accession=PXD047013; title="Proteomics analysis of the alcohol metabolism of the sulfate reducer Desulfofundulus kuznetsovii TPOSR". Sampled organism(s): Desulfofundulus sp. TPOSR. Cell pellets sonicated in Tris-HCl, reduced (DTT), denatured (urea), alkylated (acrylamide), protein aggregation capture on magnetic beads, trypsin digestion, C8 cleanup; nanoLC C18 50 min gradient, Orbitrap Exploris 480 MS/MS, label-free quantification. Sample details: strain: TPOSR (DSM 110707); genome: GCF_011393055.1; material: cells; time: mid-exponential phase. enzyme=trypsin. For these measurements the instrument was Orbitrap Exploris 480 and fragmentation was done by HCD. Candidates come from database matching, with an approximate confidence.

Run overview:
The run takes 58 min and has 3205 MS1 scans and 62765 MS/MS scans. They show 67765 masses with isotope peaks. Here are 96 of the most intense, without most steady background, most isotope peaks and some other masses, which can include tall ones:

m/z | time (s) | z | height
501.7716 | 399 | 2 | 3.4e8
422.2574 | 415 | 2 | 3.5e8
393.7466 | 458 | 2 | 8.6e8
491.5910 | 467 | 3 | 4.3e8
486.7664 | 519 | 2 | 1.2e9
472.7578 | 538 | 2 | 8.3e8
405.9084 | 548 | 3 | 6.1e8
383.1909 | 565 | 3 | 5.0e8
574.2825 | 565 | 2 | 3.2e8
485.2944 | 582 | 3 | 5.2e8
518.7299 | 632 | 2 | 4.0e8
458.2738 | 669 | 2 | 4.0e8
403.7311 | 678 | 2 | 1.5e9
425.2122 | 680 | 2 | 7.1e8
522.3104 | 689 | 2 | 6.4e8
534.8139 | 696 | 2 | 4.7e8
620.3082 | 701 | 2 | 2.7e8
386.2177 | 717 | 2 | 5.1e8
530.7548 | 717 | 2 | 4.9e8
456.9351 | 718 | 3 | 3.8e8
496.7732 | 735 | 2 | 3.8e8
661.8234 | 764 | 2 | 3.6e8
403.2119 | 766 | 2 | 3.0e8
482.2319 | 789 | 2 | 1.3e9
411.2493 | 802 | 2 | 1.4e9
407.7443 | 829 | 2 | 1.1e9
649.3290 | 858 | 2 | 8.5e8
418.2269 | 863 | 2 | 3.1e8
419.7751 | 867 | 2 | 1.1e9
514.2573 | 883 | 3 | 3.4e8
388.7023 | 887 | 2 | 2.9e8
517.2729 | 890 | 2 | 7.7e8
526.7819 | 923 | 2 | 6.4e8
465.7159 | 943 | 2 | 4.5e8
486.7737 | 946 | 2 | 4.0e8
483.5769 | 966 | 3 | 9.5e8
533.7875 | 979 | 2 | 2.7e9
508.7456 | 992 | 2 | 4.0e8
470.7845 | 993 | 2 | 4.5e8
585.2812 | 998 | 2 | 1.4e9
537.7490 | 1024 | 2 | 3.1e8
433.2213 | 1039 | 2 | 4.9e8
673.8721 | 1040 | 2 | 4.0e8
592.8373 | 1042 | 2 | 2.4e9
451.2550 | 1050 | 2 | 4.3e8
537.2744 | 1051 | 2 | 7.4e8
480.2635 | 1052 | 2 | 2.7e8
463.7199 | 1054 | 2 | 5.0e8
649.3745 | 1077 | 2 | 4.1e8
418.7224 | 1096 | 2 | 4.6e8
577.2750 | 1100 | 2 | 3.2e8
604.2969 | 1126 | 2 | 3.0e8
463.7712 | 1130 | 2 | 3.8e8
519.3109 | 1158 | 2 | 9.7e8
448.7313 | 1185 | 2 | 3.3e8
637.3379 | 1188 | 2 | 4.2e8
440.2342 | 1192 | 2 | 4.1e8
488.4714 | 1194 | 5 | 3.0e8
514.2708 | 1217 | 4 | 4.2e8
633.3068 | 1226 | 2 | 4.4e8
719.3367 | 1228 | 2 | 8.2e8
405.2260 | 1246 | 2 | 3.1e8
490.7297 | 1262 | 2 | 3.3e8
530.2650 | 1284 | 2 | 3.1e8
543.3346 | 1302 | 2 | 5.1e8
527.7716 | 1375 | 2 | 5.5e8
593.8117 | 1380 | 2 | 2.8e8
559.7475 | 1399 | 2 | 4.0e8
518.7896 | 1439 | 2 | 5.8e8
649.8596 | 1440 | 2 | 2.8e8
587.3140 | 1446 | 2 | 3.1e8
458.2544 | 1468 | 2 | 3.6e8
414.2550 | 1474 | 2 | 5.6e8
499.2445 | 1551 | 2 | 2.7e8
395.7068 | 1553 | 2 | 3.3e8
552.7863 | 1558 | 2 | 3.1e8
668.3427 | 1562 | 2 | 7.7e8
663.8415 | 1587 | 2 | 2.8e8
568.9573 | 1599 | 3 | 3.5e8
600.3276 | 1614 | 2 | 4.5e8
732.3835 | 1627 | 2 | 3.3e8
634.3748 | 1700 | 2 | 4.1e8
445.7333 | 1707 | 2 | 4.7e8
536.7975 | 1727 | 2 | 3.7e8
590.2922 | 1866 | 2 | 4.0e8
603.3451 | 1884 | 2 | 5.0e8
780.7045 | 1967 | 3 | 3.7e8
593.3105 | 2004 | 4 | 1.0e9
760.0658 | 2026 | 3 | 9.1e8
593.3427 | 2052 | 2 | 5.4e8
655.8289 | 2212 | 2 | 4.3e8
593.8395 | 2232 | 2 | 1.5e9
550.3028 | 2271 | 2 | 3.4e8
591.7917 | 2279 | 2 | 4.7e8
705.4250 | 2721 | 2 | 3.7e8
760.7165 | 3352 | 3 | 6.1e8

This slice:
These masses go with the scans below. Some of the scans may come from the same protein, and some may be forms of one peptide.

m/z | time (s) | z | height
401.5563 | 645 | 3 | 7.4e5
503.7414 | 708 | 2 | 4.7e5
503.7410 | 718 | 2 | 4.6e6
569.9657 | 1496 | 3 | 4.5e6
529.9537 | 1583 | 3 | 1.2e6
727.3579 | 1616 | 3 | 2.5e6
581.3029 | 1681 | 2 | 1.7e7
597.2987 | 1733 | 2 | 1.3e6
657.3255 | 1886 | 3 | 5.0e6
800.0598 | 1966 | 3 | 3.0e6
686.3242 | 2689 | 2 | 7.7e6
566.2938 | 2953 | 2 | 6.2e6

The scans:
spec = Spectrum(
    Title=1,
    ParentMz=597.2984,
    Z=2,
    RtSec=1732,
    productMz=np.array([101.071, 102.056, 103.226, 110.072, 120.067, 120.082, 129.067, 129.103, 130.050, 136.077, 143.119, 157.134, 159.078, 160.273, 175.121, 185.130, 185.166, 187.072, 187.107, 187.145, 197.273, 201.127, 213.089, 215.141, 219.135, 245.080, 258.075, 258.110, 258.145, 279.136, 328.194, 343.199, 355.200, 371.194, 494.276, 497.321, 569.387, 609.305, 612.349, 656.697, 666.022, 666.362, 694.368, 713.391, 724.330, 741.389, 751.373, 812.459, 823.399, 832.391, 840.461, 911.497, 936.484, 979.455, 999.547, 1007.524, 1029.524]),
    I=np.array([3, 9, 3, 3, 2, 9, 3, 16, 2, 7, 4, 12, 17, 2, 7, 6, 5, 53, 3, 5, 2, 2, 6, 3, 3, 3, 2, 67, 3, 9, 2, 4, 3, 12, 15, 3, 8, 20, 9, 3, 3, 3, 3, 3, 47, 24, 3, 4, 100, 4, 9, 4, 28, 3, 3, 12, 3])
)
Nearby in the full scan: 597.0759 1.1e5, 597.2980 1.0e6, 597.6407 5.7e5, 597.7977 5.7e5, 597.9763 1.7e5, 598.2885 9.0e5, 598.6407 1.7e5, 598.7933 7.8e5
Plausible peptides:
1. DAAIVDDFTAR [almost certain, 99%]
Fragment annotation:
  120.08 immonium F
  157.13 int AI-CO
  159.08 a(2)
  175.12 y(1)
  185.13 int AI
  187.07 b(2)
  258.11 b(3)
  343.20 a(4)
  371.19 b(4)
  494.28 y(4)
  609.31 y(5)
  724.33 y(6)
  823.40 y(7)
  936.48 y(8)
  1007.52 y(9)

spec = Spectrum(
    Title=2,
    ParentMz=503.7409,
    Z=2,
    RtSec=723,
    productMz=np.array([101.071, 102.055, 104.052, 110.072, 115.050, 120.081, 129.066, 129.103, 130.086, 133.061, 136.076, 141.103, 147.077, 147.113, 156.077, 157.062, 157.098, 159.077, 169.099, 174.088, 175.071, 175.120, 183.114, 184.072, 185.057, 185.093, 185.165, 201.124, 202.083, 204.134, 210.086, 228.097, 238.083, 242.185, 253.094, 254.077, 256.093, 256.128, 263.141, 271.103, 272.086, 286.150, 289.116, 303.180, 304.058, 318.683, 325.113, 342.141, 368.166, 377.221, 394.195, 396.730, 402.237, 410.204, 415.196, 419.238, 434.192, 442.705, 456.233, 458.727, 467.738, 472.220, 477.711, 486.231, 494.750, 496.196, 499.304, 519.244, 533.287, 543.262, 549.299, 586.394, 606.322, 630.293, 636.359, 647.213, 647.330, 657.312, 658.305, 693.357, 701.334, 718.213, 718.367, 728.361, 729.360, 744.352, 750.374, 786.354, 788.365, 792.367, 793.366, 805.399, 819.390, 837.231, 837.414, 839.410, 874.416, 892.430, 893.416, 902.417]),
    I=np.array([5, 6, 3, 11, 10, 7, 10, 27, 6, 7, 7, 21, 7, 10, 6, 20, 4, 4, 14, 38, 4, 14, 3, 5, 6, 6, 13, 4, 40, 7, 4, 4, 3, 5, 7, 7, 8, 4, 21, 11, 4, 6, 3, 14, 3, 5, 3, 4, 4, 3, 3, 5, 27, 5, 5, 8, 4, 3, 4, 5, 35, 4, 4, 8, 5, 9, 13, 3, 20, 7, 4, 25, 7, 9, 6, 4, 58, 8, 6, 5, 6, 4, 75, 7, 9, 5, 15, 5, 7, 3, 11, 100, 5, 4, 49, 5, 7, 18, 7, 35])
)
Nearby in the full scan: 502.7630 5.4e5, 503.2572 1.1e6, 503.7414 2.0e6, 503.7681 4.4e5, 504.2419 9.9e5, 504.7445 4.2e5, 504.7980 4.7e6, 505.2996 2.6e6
Plausible peptides:
1. NSSANNRPF [almost certain, 99%]
Fragment annotation:
  120.08 immonium F
  147.08 int SS-CO
  157.06 int SS-H2O
  159.08 int SA
  174.09 a(2)
  175.07 int SS
  184.07 b(2)-H2O
  185.06 b(2)-NH3
  202.08 b(2)
  263.14 y(2)
  271.10 b(3)-H2O
  272.09 b(3)-NH3
  289.12 b(3)
  342.14 b(4)-H2O
  394.20 y(7)-H2O++
  419.24 y(3)
  456.23 int ANNR
  533.29 y(4)
  647.33 y(5)
  701.33 y(6)-NH3
  718.37 y(6)
  805.40 y(7)
  874.42 y(8)-H2O
  892.43 y(8)

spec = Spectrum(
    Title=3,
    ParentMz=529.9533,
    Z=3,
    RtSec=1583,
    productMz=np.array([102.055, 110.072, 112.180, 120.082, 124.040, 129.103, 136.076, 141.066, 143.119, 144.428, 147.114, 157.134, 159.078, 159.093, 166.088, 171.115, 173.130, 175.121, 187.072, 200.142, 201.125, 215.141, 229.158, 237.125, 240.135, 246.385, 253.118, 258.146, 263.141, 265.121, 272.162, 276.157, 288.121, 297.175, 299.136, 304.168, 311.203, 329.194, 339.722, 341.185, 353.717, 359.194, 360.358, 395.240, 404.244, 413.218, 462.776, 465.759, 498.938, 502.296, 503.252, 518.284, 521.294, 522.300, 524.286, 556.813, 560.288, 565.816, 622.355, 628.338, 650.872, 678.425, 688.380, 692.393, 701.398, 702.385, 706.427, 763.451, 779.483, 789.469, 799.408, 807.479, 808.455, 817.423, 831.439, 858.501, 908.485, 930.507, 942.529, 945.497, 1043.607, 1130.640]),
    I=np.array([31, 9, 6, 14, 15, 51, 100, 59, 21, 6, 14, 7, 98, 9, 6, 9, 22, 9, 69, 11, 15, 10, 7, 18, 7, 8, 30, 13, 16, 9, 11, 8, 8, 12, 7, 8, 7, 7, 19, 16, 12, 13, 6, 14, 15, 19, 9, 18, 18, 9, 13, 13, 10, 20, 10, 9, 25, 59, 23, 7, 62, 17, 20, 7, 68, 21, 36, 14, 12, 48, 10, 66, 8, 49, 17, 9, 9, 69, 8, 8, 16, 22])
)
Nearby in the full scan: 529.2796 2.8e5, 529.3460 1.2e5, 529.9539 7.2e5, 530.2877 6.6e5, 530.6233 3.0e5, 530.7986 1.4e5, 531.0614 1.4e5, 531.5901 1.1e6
Plausible peptides:
1. GETGLSIIEKFHEK [almost certain, 99%]
Fragment annotation:
  102.06 immonium E
  110.07 immonium H
  120.08 immonium F
  129.10 y(1)-H2O
  143.12 int GL-CO
  147.11 y(1)
  159.08 a(2)
  171.12 int GL
  173.13 int LS-CO
  187.07 b(2)
  201.13 int LS
  258.15 y(2)-H2O
  272.16 int TGL
  276.16 y(2)
  288.12 b(3)
  359.19 int TGLS
  413.22 y(3)
  465.76 y(7)++
  522.30 y(8)++
  524.29 precursor-NH3+++
  556.81 y(9)-H2O++
  560.29 y(4)
  565.82 y(9)++
  622.36 y(10)++
  650.87 y(11)++
  688.38 y(5)
  692.39 y(12)-H2O++
  701.40 y(12)++
  799.41 y(6)-H2O
  817.42 y(6)
  930.51 y(7)
  1043.61 y(8)
  1130.64 y(9)

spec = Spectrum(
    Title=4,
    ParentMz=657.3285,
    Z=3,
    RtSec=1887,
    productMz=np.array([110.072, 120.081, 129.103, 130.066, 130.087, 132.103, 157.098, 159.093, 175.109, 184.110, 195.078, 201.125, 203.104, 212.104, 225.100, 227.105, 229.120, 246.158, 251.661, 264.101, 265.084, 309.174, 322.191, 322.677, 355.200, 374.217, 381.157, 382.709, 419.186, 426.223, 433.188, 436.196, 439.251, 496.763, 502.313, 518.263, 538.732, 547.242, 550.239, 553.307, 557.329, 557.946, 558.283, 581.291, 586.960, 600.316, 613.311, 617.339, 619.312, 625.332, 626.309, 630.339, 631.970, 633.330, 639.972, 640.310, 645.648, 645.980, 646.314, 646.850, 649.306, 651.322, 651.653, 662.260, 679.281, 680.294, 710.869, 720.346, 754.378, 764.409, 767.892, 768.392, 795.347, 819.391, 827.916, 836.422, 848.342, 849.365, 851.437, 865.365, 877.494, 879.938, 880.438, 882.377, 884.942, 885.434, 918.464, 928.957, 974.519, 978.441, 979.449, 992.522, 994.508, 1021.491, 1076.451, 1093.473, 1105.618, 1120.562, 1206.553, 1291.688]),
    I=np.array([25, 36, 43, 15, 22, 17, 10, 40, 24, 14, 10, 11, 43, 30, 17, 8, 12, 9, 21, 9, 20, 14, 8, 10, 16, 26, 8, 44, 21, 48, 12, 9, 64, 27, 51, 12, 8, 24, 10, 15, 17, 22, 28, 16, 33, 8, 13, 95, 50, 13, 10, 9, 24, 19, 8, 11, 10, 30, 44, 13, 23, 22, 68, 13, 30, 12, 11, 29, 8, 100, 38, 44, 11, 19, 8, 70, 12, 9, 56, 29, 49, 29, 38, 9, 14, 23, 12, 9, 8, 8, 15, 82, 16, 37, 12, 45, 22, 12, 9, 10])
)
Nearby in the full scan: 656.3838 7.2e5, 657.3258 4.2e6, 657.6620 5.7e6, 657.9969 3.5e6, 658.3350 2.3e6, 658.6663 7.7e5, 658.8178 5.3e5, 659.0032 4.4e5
Plausible peptides:
1. NPSHNEWLDLFDKQAR [almost certain, 99%]
Fragment annotation:
  110.07 immonium H
  120.08 immonium F
  159.09 immonium W
  184.11 a(2)
  195.08 b(2)-NH3
  201.13 int LD-CO
  212.10 b(2)
  225.10 int SH
  229.12 int LD
  246.16 y(2)
  251.66 y(4)++
  309.17 y(5)++
  374.22 y(3)
  381.16 int HNE
  382.71 y(6)++
  433.19 b(7)++
  436.20 b(4)
  439.25 y(7)++
  496.76 y(8)++
  502.31 y(4)
  538.73 b(9)-NH3++
  547.24 b(9)++
  550.24 b(5)
  553.31 y(9)++
  557.95 y(13)+++
  558.28 y(13)+++ iso1
  586.96 y(14)+++
  600.32 y(5)-NH3
  617.34 y(5)
  619.31 y(15)+++
  651.32 precursor-H2O+++
  651.65 precursor-NH3+++
  662.26 b(6)-NH3
  679.28 b(6)
  710.87 y(11)++
  764.41 y(6)
  767.89 y(12)++
  768.39 y(12)++ iso1
  836.42 y(13)++
  848.34 b(7)-NH3
  865.37 b(7)
  877.49 y(7)
  879.94 y(14)++
  880.44 y(14)++ iso1
  974.52 y(8)-H2O
  978.44 b(8)
  992.52 y(8)
  1076.45 b(9)-NH3
  1093.47 b(9)
  1206.55 b(10)
  1291.69 y(10)

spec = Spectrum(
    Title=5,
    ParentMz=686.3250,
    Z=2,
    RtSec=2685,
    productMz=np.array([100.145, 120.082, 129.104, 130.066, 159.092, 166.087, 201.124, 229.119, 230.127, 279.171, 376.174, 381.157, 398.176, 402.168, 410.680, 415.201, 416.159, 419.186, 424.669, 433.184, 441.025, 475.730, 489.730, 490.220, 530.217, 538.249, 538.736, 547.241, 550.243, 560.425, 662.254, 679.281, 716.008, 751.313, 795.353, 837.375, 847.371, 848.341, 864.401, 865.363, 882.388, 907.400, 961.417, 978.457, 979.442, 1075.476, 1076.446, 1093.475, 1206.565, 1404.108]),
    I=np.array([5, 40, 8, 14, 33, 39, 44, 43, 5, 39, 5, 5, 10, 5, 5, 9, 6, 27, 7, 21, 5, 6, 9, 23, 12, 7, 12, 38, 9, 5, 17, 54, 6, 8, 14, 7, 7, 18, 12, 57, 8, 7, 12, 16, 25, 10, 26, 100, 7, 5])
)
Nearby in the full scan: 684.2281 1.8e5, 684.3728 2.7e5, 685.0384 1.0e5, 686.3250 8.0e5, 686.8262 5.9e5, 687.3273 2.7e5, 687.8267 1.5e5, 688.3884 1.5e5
Relative to scan 4, the neutral mass is about 598.33 Da lighter. Recurring here: that scan's b(5), b(6), b(7), b(7)++, b(8), b(9), b(9)++ and b(10). Moved by the same mass: scan 4's y(7) to 279.17 (y(2) here).
Plausible peptides:
1. NPSHNEWLDLF [almost certain, 99%]
Fragment annotation:
  120.08 immonium F
  159.09 immonium W
  166.09 y(1)
  201.12 int LD-CO
  229.12 int LD
  279.17 y(2)
  415.20 int WLD
  424.67 b(7)-NH3++
  433.18 b(7)++
  489.73 b(8)++
  538.74 b(9)-NH3++
  547.24 b(9)++
  550.24 b(5)
  662.25 b(6)-NH3
  679.28 b(6)
  848.34 b(7)-NH3
  865.36 b(7)
  961.42 b(8)-NH3
  978.46 b(8)
  1075.48 b(9)-H2O
  1076.45 b(9)-NH3
  1093.48 b(9)
  1206.57 b(10)

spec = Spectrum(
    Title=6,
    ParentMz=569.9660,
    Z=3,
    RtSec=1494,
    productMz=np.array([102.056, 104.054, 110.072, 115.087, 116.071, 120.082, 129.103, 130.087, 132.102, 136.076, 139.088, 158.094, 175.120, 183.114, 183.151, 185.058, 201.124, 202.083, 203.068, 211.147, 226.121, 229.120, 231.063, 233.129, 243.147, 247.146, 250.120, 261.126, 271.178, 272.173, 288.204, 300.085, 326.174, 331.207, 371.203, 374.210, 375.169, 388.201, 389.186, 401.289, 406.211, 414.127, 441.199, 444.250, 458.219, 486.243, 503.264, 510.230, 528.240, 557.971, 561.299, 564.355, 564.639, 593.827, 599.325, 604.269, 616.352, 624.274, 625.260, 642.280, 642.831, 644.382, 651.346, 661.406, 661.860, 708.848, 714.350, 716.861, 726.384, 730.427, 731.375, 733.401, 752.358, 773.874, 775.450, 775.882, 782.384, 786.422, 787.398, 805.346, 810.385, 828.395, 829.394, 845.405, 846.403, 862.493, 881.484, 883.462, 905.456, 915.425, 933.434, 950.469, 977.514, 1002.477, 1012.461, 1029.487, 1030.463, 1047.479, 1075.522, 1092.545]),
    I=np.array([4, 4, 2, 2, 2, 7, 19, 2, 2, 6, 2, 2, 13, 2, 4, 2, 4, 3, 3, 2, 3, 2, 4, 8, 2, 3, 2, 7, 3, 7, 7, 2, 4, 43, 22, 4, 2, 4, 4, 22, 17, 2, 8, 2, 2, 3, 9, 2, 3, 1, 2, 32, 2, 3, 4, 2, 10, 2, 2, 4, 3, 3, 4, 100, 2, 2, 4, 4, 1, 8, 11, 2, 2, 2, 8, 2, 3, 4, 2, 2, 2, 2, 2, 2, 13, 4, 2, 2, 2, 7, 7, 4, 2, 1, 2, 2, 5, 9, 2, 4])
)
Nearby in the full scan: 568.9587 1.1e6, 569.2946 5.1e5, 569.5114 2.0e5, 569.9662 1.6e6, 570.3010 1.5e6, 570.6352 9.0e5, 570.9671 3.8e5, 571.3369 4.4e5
Plausible peptides:
1. KNYPLDDSNPYIIR [almost certain, 99%]
Fragment annotation:
  136.08 immonium Y
  158.09 y(1)-NH3
  175.12 y(1)
  183.15 int PL-CO
  185.06 int DS-H2O
  201.12 int LD-CO
  202.08 int SN
  203.07 int DS
  211.15 int PL
  226.12 b(2)-NH3
  229.12 int LD
  231.06 int DD
  233.13 int YP-CO
  243.15 b(2)
  261.13 int YP
  271.18 y(2)-NH3
  288.20 y(2)
  326.17 int PLD
  331.21 y(5)++
  374.21 int YPL
  375.17 int NYP
  388.20 b(3)-H2O
  389.19 b(3)-NH3
  401.29 y(3)
  406.21 b(3)
  441.20 int PLDD
  458.22 b(8)-H2O++
  486.24 b(4)-NH3
  503.26 b(4)
  564.36 y(4)
  599.33 b(5)-NH3
  616.35 b(5)
  642.28 int PLDDSN
  642.83 y(11)-H2O++
  644.38 y(5)-NH3
  661.41 y(5)
  714.35 b(6)-NH3
  731.38 b(6)
  775.45 y(6)
  828.40 b(7)-H2O
  846.40 b(7)
  862.49 y(7)
  915.43 b(8)-H2O
  933.43 b(8)
  977.51 y(8)
  1030.46 b(9)-NH3
  1047.48 b(9)
  1075.52 y(9)-NH3
  1092.55 y(9)

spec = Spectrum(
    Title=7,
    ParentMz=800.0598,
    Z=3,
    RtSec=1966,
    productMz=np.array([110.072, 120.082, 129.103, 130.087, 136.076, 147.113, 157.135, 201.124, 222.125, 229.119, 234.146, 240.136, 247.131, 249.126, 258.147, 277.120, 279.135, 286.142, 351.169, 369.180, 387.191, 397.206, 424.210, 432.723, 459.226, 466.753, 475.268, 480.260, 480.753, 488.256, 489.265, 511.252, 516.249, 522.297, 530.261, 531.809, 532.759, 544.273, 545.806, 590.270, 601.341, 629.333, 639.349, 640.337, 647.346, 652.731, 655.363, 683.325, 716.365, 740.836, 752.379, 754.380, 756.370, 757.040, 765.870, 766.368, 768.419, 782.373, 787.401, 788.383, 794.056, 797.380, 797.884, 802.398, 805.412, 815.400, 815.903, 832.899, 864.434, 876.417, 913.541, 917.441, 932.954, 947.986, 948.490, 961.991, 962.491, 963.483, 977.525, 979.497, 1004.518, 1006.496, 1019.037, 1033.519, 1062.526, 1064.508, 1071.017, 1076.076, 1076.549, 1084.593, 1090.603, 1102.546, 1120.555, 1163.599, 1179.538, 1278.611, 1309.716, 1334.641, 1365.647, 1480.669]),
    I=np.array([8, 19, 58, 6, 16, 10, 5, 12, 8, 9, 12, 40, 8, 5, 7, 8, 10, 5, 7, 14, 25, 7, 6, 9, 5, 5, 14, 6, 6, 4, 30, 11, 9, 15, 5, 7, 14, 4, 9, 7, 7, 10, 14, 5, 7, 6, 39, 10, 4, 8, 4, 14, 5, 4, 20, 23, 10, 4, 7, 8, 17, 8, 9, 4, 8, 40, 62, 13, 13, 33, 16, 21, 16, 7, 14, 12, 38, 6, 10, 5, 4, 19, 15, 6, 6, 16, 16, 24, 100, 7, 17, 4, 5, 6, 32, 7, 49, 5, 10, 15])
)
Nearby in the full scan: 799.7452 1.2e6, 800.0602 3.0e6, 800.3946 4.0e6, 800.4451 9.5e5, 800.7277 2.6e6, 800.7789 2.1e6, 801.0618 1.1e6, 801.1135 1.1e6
Plausible peptides:
1. EKEFLSAIDSVDFYDKNYSK [almost certain, 99%]
Fragment annotation:
  120.08 immonium F
  129.10 y(1)-H2O
  130.09 y(1)-NH3
  136.08 immonium Y
  147.11 y(1)
  234.15 y(2)
  240.14 b(2)-H2O
  258.15 b(2)
  369.18 b(3)-H2O
  387.19 b(3)
  397.21 y(3)
  459.23 y(7)++
  511.25 y(4)
  516.25 b(4)-H2O
  532.76 y(8)++
  590.27 y(9)++
  629.33 b(5)-H2O
  639.35 y(5)
  647.35 b(5)
  683.33 y(11)++
  716.37 b(6)-H2O
  740.84 y(12)++
  754.38 y(6)
  757.04 y(19)+++
  787.40 b(7)-H2O
  788.38 b(7)-NH3
  794.06 precursor-H2O+++
  797.38 y(13)++
  797.88 y(13)++ iso1
  805.41 b(7)
  832.90 y(14)++
  876.42 y(15)++
  917.44 y(7)
  932.95 y(16)++
  1006.50 y(17)++
  1033.52 b(9)
  1064.51 y(8)
  1071.02 y(18)++
  1102.55 b(10)-H2O
  1120.56 b(10)
  1179.54 y(9)
  1278.61 y(10)
  1334.64 b(12)
  1365.65 y(11)
  1480.67 y(12)

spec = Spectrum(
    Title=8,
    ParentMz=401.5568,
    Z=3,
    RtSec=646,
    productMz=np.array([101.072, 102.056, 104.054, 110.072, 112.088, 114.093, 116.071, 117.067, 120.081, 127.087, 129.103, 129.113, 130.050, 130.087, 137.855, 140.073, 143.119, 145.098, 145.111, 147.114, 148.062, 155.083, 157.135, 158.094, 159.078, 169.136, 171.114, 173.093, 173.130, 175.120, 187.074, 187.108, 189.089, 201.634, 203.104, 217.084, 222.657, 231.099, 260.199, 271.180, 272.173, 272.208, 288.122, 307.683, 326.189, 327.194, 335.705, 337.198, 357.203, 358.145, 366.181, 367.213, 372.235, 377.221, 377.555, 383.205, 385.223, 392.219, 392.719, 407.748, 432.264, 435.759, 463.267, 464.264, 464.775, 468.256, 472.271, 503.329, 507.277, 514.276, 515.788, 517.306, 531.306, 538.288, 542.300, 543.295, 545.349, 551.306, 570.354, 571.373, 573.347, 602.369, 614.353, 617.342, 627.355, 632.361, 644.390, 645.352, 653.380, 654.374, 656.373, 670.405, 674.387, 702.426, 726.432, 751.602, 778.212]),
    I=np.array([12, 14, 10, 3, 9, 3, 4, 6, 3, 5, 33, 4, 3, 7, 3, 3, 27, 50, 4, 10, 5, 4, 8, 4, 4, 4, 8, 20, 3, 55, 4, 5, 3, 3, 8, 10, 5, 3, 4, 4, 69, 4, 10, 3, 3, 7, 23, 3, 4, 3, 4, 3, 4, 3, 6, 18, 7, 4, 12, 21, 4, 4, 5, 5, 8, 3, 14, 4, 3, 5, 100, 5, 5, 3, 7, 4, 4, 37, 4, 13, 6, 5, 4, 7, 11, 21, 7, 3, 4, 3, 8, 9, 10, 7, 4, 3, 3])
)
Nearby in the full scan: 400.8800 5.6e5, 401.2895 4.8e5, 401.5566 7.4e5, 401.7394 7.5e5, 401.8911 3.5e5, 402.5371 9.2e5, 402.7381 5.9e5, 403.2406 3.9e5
Plausible peptides:
1. TASEAVIEARR [almost certain, 99%]
Fragment annotation:
  102.06 immonium E
  112.09 immonium R-NH3
  129.11 immonium R
  145.10 a(2)
  155.08 b(2)-H2O
  158.09 y(1)-NH3
  173.09 b(2)
  175.12 y(1)
  201.63 y(3)++
  288.12 int ASE
  372.24 y(6)++
  407.75 y(7)++
  463.27 y(8)-H2O++
  472.27 y(8)++
  507.28 y(9)-NH3++
  514.28 y(4)-NH3
  515.79 y(9)++
  531.31 y(4)
  542.30 y(10)-H2O++
  551.31 y(10)++
  627.36 y(5)-NH3
  644.39 y(5)
  726.43 y(6)-NH3

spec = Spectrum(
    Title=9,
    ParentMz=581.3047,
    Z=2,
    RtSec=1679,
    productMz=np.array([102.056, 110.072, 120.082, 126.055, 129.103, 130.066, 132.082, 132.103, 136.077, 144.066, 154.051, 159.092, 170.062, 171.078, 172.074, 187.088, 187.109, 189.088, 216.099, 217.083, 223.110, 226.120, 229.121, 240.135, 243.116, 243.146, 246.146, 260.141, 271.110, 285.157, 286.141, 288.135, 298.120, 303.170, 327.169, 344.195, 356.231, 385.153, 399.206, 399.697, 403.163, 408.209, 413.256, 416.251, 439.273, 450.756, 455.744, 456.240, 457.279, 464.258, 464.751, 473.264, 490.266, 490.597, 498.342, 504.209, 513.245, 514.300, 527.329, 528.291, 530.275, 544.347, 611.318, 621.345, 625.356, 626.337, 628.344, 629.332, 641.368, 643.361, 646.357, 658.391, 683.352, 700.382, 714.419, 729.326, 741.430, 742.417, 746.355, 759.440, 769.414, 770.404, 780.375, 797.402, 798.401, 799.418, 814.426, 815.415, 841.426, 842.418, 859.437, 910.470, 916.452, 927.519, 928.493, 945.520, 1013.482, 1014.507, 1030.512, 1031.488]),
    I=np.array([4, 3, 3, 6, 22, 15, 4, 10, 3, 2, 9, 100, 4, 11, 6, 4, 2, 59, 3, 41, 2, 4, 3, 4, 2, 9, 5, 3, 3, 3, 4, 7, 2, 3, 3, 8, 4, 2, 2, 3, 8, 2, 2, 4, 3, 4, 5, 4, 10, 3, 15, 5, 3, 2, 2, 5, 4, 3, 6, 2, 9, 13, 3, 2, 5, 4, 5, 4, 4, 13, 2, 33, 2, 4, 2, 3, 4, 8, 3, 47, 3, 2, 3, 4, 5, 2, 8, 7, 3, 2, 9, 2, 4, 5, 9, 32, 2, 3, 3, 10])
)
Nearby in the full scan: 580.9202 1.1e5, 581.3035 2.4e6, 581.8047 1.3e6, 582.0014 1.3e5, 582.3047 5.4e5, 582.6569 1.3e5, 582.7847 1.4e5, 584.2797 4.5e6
Plausible peptides:
1. SEWTNKIGNL [almost certain, 99%]
Fragment annotation:
  102.06 immonium E
  132.10 y(1)
  159.09 immonium W
  172.07 int GN
  189.09 a(2)
  216.10 int TN
  217.08 b(2)
  229.12 y(2)-NH3
  243.15 int NK
  246.15 y(2)
  260.14 int WT-CO
  285.16 y(3)-H2O
  286.14 y(3)-NH3
  288.14 int WT
  303.17 y(3)
  344.20 int TNK
  356.23 int NKI
  385.15 b(3)-H2O
  403.16 b(3)
  413.26 int NKIG
  416.25 y(4)
  457.28 int TNKI
  464.26 y(8)-H2O++
  464.75 y(8)-NH3++
  473.26 y(8)++
  504.21 b(4)
  530.28 int WTNK
  544.35 y(5)
  641.37 y(6)-NH3
  658.39 y(6)
  729.33 b(6)-NH3
  741.43 y(7)-H2O
  742.42 y(7)-NH3
  746.36 b(6)
  759.44 y(7)
  841.43 b(7)-H2O
  842.42 b(7)-NH3
  859.44 b(7)
  916.45 b(8)
  927.52 y(8)-H2O
  928.49 y(8)-NH3
  945.52 y(8)
  1013.48 b(9)-NH3

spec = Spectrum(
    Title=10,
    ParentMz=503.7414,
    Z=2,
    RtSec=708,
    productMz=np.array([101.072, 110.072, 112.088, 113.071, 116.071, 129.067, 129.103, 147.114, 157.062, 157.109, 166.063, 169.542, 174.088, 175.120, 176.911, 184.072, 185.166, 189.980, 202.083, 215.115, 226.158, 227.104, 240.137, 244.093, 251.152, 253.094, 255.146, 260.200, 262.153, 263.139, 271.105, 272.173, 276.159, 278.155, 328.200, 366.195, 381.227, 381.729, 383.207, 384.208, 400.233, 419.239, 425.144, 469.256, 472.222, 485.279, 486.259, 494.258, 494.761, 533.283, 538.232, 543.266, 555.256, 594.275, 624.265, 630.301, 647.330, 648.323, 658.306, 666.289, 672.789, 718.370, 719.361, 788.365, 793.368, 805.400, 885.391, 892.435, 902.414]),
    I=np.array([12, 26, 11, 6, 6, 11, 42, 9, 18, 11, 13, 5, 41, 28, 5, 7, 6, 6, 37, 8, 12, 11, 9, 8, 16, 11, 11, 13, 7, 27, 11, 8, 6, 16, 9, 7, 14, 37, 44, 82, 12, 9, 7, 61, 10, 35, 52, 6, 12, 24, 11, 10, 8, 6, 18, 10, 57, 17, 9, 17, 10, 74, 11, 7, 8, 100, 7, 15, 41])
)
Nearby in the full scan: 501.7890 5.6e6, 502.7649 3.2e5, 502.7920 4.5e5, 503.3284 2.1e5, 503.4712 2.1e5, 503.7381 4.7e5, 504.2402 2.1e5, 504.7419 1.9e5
The same precursor as scan 2 and at about the same time. Shared peaks include that scan's b(2), y(2), y(3), y(4), y(5), y(6), y(7) and y(8).
Plausible peptides:
1. NSSANNRPF [almost certain, 99%]
Fragment annotation:
  112.09 immonium R-NH3
  174.09 a(2)
  184.07 b(2)-H2O
  202.08 b(2)
  263.14 y(2)
  271.11 b(3)-H2O
  419.24 y(3)
  533.28 y(4)
  630.30 y(5)-NH3
  647.33 y(5)
  718.37 y(6)
  788.37 y(7)-NH3
  805.40 y(7)
  892.44 y(8)

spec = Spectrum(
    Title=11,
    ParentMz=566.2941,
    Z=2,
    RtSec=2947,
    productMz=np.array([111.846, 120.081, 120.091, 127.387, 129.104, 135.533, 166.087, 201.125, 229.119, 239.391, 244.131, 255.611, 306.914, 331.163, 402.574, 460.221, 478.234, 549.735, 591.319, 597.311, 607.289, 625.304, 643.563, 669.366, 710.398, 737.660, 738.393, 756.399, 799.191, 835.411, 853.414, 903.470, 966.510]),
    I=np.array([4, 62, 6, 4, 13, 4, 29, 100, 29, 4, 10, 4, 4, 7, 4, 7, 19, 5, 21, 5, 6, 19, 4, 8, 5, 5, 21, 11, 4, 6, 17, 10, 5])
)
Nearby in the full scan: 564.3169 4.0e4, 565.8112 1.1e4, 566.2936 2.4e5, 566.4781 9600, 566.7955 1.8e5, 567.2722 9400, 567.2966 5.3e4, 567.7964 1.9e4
Plausible peptides:
1. DLFSDKFLF [almost certain, 99%]
Fragment annotation:
  120.08 immonium F
  166.09 y(1)
  201.13 a(2)
  229.12 b(2)
  244.13 int DK
  331.16 int SDK
  478.23 int FSDK
  669.37 y(5)
  738.39 y(6)-H2O
  756.40 y(6)
  835.41 b(7)-H2O
  853.41 b(7)
  903.47 y(7)
  966.51 b(8)

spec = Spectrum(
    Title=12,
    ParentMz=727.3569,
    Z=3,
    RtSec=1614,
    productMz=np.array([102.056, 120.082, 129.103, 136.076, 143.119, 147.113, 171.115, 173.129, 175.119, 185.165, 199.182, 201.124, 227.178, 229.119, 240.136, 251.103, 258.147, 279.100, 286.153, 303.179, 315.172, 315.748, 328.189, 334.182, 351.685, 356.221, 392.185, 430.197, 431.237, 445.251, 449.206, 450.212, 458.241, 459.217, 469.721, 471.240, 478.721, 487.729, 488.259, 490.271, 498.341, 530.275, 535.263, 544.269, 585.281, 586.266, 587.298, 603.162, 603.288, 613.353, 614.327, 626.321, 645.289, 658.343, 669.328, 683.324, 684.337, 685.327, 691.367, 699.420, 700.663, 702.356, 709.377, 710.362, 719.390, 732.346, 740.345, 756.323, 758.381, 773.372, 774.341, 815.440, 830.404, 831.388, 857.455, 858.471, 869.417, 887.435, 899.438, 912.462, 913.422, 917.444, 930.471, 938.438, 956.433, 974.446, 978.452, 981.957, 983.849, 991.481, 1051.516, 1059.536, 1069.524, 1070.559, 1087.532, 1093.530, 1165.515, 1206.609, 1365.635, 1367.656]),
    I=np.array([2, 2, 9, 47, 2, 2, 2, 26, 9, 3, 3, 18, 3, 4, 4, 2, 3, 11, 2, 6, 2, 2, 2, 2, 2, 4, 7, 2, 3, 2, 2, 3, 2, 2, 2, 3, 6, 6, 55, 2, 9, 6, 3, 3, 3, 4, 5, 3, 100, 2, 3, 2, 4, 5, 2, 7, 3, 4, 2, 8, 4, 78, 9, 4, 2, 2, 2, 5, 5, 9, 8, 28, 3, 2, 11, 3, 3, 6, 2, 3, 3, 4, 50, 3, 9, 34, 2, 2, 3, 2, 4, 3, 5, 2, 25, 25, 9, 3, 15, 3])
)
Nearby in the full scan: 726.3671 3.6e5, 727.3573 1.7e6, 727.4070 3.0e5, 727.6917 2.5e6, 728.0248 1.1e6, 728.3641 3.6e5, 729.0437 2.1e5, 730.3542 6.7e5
Plausible peptides:
1. TVEKEADGSGLYDLVDGQQR [almost certain, 99%]
Fragment annotation:
  102.06 immonium E
  136.08 immonium Y
  143.12 int GL-CO
  171.12 int GL
  173.13 a(2)
  175.12 y(1)
  201.12 b(2)
  229.12 int VE
  240.14 int EK-H2O
  251.10 int YD-CO
  258.15 int EK
  279.10 int YD
  286.15 y(2)-NH3
  303.18 y(2)
  328.19 int DLV
  351.69 y(6)++
  392.19 int LYD
  431.24 y(3)
  449.21 int GLYD
  450.21 b(9)-H2O++
  459.22 b(9)++
  478.72 b(10)-H2O++
  487.73 b(10)++
  488.26 y(4)
  535.26 b(11)-H2O++
  544.27 b(11)++
  585.28 y(5)-H2O
  586.27 y(5)-NH3
  603.29 y(5)
  658.34 b(6)
  685.33 y(6)-NH3
  702.36 y(6)
  773.37 b(7)
  815.44 y(7)
  912.46 y(8)-H2O
  917.44 y(17)-NH3++
  930.47 y(8)
  956.43 b(10)-H2O
  974.45 b(10)
  981.96 y(18)-NH3++
  1059.54 a(11)
  1069.52 b(11)-H2O
  1087.53 b(11)
  1093.53 y(9)
  1206.61 y(10)
  1365.64 b(13)

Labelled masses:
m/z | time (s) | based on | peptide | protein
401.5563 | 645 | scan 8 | TASEAVIEARR | 4Fe-4S dicluster domain-containing protein (A0A6N7IM53)
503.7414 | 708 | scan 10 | NSSANNRPF | DUF262 domain-containing protein (A0A1M6BD35)
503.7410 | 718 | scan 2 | NSSANNRPF | DUF262 domain-containing protein (A0A1M6BD35)
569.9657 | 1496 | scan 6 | KNYPLDDSNPYIIR | 4Fe-4S dicluster domain-containing protein (A0A6N7IM53)
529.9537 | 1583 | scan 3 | GETGLSIIEKFHEK | Uncharacterized protein (A0A1M6LX63)
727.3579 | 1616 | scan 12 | TVEKEADGSGLYDLVDGQQR | DUF262 domain-containing protein (A0A1M6BD35)
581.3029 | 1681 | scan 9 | SEWTNKIGNL | DUF262 domain-containing protein (A0A1M6BD35)
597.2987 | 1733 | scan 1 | DAAIVDDFTAR | Peptidase family M23 (A0A1M6C278)
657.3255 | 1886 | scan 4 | NPSHNEWLDLFDKQAR | DUF262 domain-containing protein (A0A1M6BD35)
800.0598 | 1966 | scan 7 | EKEFLSAIDSVDFYDKNYSK | DUF262 domain-containing protein (A0A1M6BD35)
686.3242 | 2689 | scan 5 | NPSHNEWLDLF | DUF262 domain-containing protein (A0A1M6BD35)
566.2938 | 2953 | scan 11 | DLFSDKFLF | DUF262 domain-containing protein (A0A1M6BD35)

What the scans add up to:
- Scans 2, 4, 5, 7, 9, 10, 11 and 12: 7 peptides of DUF262 domain-containing protein (SAMN02745219_00395, A0A1M6BD35, Desulfofundulus thermosubterraneus). These scans cover residues 13-21, 64-83, 423-442, 475-500 and 508-516 of its 564 residues.
- Scans 6 and 8: 2 peptides of 4Fe-4S dicluster domain-containing protein (GFC01_00110, A0A6N7IM53, Desulfofundulus thermobenzoicus). These scans cover residues 76-86 and 130-143 of its 310 residues.